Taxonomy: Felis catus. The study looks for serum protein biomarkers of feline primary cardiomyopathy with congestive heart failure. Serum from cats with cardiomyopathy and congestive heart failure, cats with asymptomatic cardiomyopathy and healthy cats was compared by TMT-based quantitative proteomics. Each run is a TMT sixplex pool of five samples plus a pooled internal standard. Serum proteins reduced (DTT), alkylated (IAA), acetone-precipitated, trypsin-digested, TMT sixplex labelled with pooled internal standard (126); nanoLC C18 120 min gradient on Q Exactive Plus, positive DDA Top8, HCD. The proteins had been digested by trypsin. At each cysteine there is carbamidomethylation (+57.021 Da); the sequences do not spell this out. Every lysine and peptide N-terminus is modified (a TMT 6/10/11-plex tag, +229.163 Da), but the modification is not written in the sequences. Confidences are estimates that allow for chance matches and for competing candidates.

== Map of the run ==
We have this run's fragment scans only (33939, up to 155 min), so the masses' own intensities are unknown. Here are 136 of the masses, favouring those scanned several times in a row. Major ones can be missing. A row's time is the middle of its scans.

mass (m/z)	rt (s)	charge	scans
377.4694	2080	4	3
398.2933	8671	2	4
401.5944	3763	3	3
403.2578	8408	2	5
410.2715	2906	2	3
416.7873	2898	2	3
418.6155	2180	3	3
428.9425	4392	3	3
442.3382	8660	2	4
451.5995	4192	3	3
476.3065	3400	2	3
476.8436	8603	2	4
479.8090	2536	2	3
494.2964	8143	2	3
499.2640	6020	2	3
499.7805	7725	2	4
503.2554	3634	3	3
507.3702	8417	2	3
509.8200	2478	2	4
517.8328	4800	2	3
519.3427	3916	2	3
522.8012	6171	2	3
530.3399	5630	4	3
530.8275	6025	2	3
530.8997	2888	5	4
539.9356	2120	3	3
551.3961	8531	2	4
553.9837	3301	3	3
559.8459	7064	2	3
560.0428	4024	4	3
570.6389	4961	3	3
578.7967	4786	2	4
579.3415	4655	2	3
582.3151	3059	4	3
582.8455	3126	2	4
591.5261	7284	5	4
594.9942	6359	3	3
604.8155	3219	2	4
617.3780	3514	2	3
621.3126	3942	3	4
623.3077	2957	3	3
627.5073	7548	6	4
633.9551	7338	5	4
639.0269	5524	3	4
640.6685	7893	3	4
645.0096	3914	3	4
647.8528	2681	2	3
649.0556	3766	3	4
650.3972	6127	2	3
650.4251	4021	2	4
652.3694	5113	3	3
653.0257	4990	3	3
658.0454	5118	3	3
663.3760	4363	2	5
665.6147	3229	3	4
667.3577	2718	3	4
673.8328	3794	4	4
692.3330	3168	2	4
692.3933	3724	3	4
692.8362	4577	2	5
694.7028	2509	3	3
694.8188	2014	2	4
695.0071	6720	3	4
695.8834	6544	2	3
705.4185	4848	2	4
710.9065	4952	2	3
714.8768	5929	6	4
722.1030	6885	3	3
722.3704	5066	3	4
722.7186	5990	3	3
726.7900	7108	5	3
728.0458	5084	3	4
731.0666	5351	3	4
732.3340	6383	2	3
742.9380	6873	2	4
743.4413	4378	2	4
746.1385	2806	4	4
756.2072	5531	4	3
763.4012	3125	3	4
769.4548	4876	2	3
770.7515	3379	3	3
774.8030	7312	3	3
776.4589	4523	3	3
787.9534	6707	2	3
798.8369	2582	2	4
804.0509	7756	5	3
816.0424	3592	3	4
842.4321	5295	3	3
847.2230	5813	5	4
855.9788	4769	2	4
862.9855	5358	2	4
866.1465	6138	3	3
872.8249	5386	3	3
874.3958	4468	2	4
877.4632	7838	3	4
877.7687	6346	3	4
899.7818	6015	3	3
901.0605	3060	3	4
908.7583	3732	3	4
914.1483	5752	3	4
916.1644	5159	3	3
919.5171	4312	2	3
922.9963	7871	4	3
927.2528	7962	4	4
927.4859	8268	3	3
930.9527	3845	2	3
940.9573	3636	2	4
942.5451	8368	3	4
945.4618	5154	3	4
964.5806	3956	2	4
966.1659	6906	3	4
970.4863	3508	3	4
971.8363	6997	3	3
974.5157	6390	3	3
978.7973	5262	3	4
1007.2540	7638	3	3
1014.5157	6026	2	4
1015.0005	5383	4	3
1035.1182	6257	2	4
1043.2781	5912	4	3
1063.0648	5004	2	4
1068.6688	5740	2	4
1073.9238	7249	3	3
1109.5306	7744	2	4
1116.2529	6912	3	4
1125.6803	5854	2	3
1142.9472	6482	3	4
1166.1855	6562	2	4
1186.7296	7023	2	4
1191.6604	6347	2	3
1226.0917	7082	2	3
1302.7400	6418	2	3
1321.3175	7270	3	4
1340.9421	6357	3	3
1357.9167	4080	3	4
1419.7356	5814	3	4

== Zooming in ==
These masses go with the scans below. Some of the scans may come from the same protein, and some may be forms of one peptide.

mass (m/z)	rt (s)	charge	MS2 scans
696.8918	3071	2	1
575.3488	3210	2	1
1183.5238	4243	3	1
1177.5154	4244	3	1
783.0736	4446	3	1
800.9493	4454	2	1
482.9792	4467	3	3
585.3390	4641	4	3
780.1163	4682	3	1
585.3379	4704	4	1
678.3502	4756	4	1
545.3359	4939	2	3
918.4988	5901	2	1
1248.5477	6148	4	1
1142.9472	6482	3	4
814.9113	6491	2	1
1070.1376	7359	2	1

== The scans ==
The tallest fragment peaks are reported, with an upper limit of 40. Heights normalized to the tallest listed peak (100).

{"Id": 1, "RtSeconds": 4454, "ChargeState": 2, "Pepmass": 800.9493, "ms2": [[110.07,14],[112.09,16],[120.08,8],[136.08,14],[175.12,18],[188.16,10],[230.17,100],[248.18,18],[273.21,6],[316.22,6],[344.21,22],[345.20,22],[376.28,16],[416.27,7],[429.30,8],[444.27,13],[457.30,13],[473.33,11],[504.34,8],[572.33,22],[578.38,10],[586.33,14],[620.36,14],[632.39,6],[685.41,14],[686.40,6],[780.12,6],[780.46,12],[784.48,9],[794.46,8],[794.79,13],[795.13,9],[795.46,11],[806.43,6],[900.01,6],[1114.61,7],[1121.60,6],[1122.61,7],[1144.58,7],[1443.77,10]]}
Annotation: 136.08: imm Y; 230.17: intact tag; 316.22: a1; 344.21: b1; 376.28: y1; 429.30: a2; 457.30: b2; 504.34: y2; 620.36: b3; 632.39: y3; 795.46: y4; 806.43: b4; 1144.58: y6
Best match: NIYWYQQK
Estimated probability: 0.99
Source protein: Ig-like domain-containing protein (VPREB3, A0ABI7ZXT2)

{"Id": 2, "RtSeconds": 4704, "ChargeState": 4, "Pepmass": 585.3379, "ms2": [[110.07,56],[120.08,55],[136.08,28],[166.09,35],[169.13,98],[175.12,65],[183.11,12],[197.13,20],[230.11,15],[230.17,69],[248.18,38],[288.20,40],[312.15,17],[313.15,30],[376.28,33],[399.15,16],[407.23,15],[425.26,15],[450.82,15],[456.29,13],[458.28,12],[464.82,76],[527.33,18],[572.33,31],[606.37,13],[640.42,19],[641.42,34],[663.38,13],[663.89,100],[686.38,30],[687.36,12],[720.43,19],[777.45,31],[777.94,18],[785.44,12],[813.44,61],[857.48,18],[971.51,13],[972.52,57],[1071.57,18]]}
Annotation: 110.07: imm H; 120.08: imm F; 175.12: y1; 230.17: intact tag; 288.20: y2; 399.15: int PGED; 425.26: y3; 458.28: b2; 464.82: b4(2+); 572.33: y4; 606.37: b7(2+); 663.89: b8(2+); 686.38: y5; 720.43: b9(2+); 777.45: b10(2+); 785.44: y6
Best match: VELKPGEDLNVNFHLR
Estimated probability: 0.75

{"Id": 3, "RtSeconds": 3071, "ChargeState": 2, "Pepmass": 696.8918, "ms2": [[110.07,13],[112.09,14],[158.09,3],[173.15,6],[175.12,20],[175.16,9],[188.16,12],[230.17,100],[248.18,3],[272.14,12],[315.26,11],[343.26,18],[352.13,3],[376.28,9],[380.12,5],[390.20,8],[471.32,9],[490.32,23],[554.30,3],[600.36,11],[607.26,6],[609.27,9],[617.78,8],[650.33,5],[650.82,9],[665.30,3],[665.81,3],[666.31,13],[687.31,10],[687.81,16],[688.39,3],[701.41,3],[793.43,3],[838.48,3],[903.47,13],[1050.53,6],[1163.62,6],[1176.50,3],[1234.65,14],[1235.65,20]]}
Annotation: 230.17: intact tag; 315.26: a1; 343.26: b1; 376.28: y1; 471.32: b2; 490.32: y2; 600.36: b3; 688.39: precursor-NH3(2+); 701.41: b4; 793.43: y5; 903.47: b6; 1050.53: y7
Best match: LQETSDNK
Estimated probability: 0.99
Source protein: Complement component C9 (C9, A0ABI8A5A3)

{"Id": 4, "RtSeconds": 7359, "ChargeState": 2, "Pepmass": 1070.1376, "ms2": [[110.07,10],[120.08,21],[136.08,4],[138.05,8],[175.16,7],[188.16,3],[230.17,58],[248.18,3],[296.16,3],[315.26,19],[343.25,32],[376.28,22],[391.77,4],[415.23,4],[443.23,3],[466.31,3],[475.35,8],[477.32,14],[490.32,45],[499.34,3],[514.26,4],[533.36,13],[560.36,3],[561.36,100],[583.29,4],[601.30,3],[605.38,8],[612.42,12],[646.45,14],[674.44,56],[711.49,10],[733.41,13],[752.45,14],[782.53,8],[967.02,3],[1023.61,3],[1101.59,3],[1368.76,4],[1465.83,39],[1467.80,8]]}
Annotation: 120.08: imm F; 230.17: intact tag; 296.16: int PPT; 315.26: a1; 343.25: b1; 376.28: y1; 443.23: int PPTF; 477.32: y2; 490.32: b2; 514.26: int PPTFA; 533.36: a3; 561.36: b3; 601.30: int PPTFAS; 605.38: y3; 646.45: a4; 674.44: b4; 733.41: y11(2+); 752.45: y4; 1023.61: y7; 1368.76: y10; 1465.83: y11
Best match: IFAIPPTFASIFQTK
Estimated probability: 0.99
Source protein: Ig-like domain-containing protein (A0ABI7Y275)

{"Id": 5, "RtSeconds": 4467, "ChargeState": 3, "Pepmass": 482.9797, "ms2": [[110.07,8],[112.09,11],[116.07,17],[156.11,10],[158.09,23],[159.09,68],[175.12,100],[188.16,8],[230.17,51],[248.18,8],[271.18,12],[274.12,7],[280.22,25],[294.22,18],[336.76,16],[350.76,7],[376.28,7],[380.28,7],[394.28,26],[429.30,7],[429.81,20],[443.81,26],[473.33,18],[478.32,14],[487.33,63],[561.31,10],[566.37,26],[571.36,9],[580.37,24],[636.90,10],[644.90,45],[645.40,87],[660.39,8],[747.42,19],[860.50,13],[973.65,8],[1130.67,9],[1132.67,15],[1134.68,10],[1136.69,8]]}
Annotation: 112.09: imm R-NH3; 158.09: y1-NH3; 159.09: imm W; 175.12: y1; 230.17: intact tag; 271.18: y2-NH3; 274.12: int SW; 294.22: b1(2+); 350.76: b2(2+); 394.28: b3(2+); 443.81: b4(2+); 478.32: b5-H2O(2+); 487.33: b5(2+); 561.31: y4; 571.36: b6-H2O(2+); 580.37: b6(2+); 747.42: y6; 860.50: y7; 973.65: b5
Best match: KISVSWLR
Estimated probability: 0.99
Source protein: Ig-like domain-containing protein (A0ABI7Y275)

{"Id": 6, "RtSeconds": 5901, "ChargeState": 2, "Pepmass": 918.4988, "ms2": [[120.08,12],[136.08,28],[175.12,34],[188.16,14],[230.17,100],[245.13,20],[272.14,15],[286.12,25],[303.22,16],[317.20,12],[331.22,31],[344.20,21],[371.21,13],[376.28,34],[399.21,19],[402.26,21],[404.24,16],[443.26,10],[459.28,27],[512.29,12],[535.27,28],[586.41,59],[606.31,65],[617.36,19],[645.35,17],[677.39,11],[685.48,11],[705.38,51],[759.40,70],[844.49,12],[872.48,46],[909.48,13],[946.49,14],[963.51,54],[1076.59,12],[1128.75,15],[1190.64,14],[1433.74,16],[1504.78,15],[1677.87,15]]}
Annotation: none
Best match: no confident match

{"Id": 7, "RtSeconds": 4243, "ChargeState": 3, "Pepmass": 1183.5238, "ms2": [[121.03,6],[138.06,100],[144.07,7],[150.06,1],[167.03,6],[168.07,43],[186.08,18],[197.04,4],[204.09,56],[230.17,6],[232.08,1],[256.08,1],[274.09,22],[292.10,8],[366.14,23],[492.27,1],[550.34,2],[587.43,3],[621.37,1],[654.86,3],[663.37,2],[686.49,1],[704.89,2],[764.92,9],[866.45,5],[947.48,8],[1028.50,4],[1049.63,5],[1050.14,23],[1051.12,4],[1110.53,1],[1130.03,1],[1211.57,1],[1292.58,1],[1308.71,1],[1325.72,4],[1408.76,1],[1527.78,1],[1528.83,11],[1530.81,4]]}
Annotation: 138.06: HexNAc fragment; 144.07: HexNAc fragment; 168.07: HexNAc-2H2O; 186.08: HexNAc-H2O; 204.09: HexNAc; 230.17: intact tag; 366.14: HexHexNAc; 492.27: b2; 550.34: y3; 621.37: y4; 663.37: Y0(2+); 764.92: Y1(2+); 866.45: Y2(2+); 947.48: Y3(2+); 1028.50: Y4(2+); 1325.72: Y0; 1528.83: Y1
Best match: DFVNASSK plus an N-glycan near 2223 Da; its composition is open
Estimated probability: 0.90
Source protein: Serpin domain-containing protein (SERPIND1, A0ABI8AET7)

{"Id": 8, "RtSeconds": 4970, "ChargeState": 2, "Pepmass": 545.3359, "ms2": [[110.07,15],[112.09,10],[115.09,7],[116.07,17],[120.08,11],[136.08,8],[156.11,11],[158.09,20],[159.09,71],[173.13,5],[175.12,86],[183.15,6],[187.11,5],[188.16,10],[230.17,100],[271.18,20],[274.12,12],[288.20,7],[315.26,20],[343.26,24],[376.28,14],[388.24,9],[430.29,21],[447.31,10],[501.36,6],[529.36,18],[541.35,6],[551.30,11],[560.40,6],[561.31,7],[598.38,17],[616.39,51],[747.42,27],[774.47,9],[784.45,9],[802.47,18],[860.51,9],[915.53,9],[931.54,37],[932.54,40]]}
Compared with scan 5, this peptide measures about 357.26 Da lighter. Shared peaks include that scan's y1 and y6. Shifted by that mass: scan 5's b5 to 616.39 (b4 here).
Annotation: 112.09: imm R-NH3; 158.09: y1-NH3; 159.09: imm W; 175.12: y1; 187.11: int SV; 230.17: intact tag; 271.18: y2-NH3; 274.12: int SW; 288.20: y2; 315.26: a1; 343.26: b1; 430.29: b2; 501.36: a3; 529.36: b3; 598.38: b4-H2O; 616.39: b4; 747.42: y6; 784.45: b5-H2O; 802.47: b5
Best match: ISVSWLR
Estimated probability: 0.99
Source protein: Ig-like domain-containing protein (A0ABI7Y275)

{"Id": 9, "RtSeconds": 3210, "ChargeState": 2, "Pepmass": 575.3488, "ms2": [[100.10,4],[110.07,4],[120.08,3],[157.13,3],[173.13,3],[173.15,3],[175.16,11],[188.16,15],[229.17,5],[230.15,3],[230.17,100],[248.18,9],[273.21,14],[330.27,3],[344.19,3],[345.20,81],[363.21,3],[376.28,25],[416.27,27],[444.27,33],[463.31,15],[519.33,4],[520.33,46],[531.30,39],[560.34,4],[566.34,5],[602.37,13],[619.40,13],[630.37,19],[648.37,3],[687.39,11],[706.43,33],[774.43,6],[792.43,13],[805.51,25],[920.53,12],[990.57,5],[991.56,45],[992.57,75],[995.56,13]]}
Annotation: 230.17: intact tag; 345.20: b1; 376.28: y1; 416.27: a2; 444.27: b2; 463.31: y2; 520.33: y3; 531.30: b3; 566.34: precursor-H2O(2+); 602.37: y4-NH3; 619.40: y4; 630.37: b4; 687.39: b5; 706.43: y5; 774.43: b6; 805.51: y6
Best match: DVSVGSK
Estimated probability: 0.99
Source protein: Ig-like domain-containing protein (VPREB3, A0ABI7ZXT2)

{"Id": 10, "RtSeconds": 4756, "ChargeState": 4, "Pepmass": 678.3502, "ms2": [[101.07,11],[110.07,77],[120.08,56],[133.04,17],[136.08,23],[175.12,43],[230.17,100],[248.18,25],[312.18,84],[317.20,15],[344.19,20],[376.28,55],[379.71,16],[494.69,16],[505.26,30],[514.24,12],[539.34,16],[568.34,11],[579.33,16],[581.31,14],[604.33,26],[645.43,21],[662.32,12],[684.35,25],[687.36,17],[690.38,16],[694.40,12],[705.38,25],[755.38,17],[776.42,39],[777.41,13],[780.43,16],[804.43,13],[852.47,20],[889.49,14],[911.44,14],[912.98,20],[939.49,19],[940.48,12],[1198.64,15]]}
Annotation: 110.07: imm H; 120.08: imm F; 175.12: y1; 230.17: intact tag; 312.18: y2; 317.20: b1; 505.26: b3; 514.24: y4; 604.33: b4; 684.35: y6; 687.36: b5-H2O; 705.38: b5; 755.38: y7; 776.42: b6; 889.49: b7; 911.44: y14(2+); 912.98: b13(2+)
Best match: SMGVTALFDKDSNMAGISDHR
Estimated probability: 0.99
Source protein: Serpin domain-containing protein (SERPIND1, A0ABI8AET7)
Looks chimeric with: SYTITGLQPGMDYK, charge 3, m/z 678.03; its peaks: 376.28: y1; 539.34: y2; 581.31: b3; 694.40: b4; 852.47: b6; 939.49: y6

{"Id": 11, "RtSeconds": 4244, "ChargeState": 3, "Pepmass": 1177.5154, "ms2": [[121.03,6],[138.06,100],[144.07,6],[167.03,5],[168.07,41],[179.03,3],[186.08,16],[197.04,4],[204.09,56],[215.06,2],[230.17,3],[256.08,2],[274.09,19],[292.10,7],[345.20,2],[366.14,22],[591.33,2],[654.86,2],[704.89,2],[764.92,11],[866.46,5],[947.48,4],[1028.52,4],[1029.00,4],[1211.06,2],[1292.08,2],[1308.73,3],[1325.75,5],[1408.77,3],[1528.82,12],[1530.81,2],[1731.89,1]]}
Annotation: 138.06: HexNAc fragment; 144.07: HexNAc fragment; 168.07: HexNAc-2H2O; 186.08: HexNAc-H2O; 204.09: HexNAc; 230.17: intact tag; 274.09: NeuAc-H2O; 292.10: NeuAc; 345.20: b1; 366.14: HexHexNAc; 591.33: b3; 764.92: Y1(2+); 866.46: Y2(2+); 947.48: Y3(2+); 1028.52: Y4(2+); 1325.75: Y0; 1528.82: Y1; 1731.89: Y2
Best match: DFVN[Glycan:HexNAc4Hex5NeuAc2]ASSK
Estimated probability: 0.90
Source protein: Serpin domain-containing protein (SERPIND1, A0ABI8AET7)

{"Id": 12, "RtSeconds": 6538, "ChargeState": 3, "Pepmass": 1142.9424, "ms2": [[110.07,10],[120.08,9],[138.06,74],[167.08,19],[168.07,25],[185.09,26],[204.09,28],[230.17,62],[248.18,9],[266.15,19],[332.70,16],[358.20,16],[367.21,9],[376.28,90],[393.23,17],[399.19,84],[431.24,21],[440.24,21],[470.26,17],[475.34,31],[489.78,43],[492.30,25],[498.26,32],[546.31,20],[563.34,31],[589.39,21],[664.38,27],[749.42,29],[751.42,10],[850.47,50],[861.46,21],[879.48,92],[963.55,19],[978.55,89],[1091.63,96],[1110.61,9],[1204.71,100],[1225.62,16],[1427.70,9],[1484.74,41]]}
Annotation: 120.08: imm F; 167.08: int PS-H2O; 185.09: int PS; 230.17: intact tag; 376.28: y1; 393.23: b1; 399.19: int PSVD; 475.34: y2; 492.30: b2; 498.26: int PSVDV; 563.34: b3; 589.39: y3; 664.38: b4; 749.42: y4; 751.42: b5; 850.47: y5; 861.46: b6-H2O; 879.48: b6; 963.55: y6; 978.55: b7; 1091.63: b8; 1110.61: y7; 1204.71: b9; 1427.70: y10; 1484.74: y11
Best match: YVATSQVLLPSVDVLQGSDDFLTCNVK
Estimated probability: 0.90
Source protein: Ig-like domain-containing protein (A0ABI7Y275)

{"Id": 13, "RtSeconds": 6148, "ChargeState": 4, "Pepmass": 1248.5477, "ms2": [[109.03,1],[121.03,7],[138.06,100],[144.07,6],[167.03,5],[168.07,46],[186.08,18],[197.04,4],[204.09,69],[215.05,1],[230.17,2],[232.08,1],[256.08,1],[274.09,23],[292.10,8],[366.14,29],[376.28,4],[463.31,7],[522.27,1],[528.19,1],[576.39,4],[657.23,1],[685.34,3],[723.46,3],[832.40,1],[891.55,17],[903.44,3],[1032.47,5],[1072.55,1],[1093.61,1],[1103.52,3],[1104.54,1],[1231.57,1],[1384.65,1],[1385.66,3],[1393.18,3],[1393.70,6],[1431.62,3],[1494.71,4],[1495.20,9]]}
Annotation: 138.06: HexNAc fragment; 144.07: HexNAc fragment; 168.07: HexNAc-2H2O; 186.08: HexNAc-H2O; 204.09: HexNAc; 230.17: intact tag; 274.09: NeuAc-H2O; 292.10: NeuAc; 366.14: HexHexNAc; 376.28: y1; 463.31: y2; 522.27: b2; 528.19: Hex2HexNAc; 576.39: y3; 657.23: HexHexNAcNeuAc; 685.34: b3; 723.46: y4; 832.40: b4; 891.55: y6; 903.44: b5; 1032.47: b6; 1093.61: y8; 1103.52: b7; 1231.57: b8; 1393.18: Y0(2+); 1494.71: Y1(2+); 1495.20: Y1(2+) 13C
Best match: EYYFAEAQEAN[Glycan:HexNAc4Hex5NeuAc2]FSDPAFISK as its M+1 isotope
Estimated probability: 0.90
Source protein: Serpin domain-containing protein (SERPIND1, A0ABI8AET7)

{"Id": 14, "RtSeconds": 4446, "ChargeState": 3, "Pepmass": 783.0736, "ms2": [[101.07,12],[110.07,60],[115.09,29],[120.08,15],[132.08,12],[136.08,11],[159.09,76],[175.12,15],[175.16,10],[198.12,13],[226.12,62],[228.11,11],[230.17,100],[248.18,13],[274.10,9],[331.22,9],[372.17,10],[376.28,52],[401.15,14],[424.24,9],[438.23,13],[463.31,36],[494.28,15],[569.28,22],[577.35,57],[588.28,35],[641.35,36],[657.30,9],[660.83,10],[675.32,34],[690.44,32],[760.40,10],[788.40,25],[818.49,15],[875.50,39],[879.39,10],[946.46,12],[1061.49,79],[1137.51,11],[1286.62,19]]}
Annotation: 101.07: imm Q; 159.09: imm W; 198.12: int PQ-CO; 226.12: int PQ; 230.17: intact tag; 274.10: int SAD; 372.17: int QWG; 376.28: y1; 463.31: y2; 577.35: y3; 588.28: b4; 657.30: b5-H2O; 675.32: b5; 690.44: y4; 760.40: a6; 788.40: b6; 818.49: y5; 946.46: b8; 1061.49: b9; 1286.62: b11
Best match: GGEDSISADPQWGQLNSK
Estimated probability: 0.99
Source protein: Serpin domain-containing protein (SERPIND1, A0ABI8AET7)

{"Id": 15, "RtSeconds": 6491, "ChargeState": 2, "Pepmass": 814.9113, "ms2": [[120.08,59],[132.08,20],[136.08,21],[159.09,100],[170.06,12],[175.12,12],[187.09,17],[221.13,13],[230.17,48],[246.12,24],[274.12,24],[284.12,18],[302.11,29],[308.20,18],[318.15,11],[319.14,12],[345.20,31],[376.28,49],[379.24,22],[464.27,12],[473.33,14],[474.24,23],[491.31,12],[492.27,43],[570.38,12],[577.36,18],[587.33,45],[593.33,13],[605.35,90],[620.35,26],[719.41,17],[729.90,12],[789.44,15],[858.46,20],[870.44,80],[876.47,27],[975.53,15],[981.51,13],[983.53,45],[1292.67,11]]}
Annotation: 120.08: imm F; 159.09: imm W; 230.17: intact tag; 246.12: int SW-CO; 274.12: int SW; 302.11: y2-NH3; 319.14: y2; 345.20: b1; 464.27: a2; 492.27: b2; 577.36: a3; 605.35: b3; 789.44: b5; 858.46: b6-H2O; 876.47: b6; 975.53: b7; 1292.67: b10-H2O
Best match: DFLPSSVTFSWN
Estimated probability: 0.99
Source protein: Ig-like domain-containing protein (A0ABI7Y275)

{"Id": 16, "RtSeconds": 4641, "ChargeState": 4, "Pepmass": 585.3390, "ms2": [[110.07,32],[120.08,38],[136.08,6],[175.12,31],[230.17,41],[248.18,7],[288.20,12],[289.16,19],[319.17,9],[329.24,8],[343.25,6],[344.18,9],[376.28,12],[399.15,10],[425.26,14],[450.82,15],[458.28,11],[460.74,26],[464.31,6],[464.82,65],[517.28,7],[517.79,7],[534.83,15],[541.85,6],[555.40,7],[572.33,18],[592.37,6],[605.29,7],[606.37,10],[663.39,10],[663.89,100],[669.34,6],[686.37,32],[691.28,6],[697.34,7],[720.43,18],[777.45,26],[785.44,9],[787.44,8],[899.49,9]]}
Annotation: 110.07: imm H; 120.08: imm F; 175.12: y1; 230.17: intact tag; 288.20: y2; 329.24: b1; 425.26: y3; 458.28: b2; 464.82: b4(2+); 541.85: b6(2+); 572.33: y4; 606.37: b7(2+); 663.89: b8(2+); 669.34: y5-NH3; 686.37: y5; 720.43: b9(2+); 777.45: b10(2+); 785.44: y6; 899.49: y7
Best match: VELKPGEDLNVNFHLR
Estimated probability: 0.75

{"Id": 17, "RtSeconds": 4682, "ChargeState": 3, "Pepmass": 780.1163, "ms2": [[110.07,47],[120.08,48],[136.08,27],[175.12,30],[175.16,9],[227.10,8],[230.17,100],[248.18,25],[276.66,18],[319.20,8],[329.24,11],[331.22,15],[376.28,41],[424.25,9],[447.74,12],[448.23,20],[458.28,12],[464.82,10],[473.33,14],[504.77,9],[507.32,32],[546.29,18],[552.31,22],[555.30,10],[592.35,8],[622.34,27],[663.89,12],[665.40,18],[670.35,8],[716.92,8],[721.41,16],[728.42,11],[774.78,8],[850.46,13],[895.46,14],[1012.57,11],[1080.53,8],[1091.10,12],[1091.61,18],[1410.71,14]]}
Annotation: 110.07: imm H; 120.08: imm F; 175.12: y1; 230.17: intact tag; 329.24: b1; 458.28: b2; 464.82: b4(2+); 555.30: y4-NH3; 663.89: b8(2+); 1012.57: y8; 1410.71: y12
Best match: VELKPGEDLNVNFHLR
Estimated probability: 0.40

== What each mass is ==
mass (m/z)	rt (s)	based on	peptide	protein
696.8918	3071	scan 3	LQETSDNK	Complement component C9 (A0ABI8A5A3)
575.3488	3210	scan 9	DVSVGSK	VPREB3
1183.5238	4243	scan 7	DFVNASSK carrying about 2223 Da of N-glycan of unsettled composition	SERPIND1
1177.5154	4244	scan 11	DFVN[Glycan:HexNAc4Hex5NeuAc2]ASSK	SERPIND1
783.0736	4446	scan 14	GGEDSISADPQWGQLNSK	SERPIND1
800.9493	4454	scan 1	NIYWYQQK	VPREB3
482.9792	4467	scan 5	KISVSWLR	Ig-like domain-containing protein (A0ABI7Y275)
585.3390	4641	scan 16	VELKPGEDLNVNFHLR (uncertain)	-
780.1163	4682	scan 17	VELKPGEDLNVNFHLR (only a guess)	-
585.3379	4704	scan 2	VELKPGEDLNVNFHLR (uncertain)	-
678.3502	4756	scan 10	SMGVTALFDKDSNMAGISDHR	SERPIND1
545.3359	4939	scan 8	ISVSWLR	Ig-like domain-containing protein (A0ABI7Y275)
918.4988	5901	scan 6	no label	-
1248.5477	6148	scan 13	EYYFAEAQEAN[Glycan:HexNAc4Hex5NeuAc2]FSDPAFISK as its M+1 isotope	SERPIND1
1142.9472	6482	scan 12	YVATSQVLLPSVDVLQGSDDFLTCNVK	Ig-like domain-containing protein (A0ABI7Y275)
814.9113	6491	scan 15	DFLPSSVTFSWN	Ig-like domain-containing protein (A0ABI7Y275)
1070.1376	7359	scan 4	IFAIPPTFASIFQTK	Ig-like domain-containing protein (A0ABI7Y275)

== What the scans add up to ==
- Scans 1 and 9: 2 peptides of Ig-like domain-containing protein (VPREB3, A0ABI7ZXT2). These scans cover residues 46-60 of its 132 residues.
- Scans 4, 5, 8, 12 and 15: 5 peptides of Ig-like domain-containing protein (A0ABI7Y275). These scans cover residues 7-18, 42-68, 121-128 and 202-216 of its 256 residues.
- Scans 7, 10, 11, 13 and 14: 4 peptides of Serpin domain-containing protein (SERPIND1, A0ABI8AET7). These scans cover residues 30-47, 182-189, 239-258 and 408-428 of its 496 residues.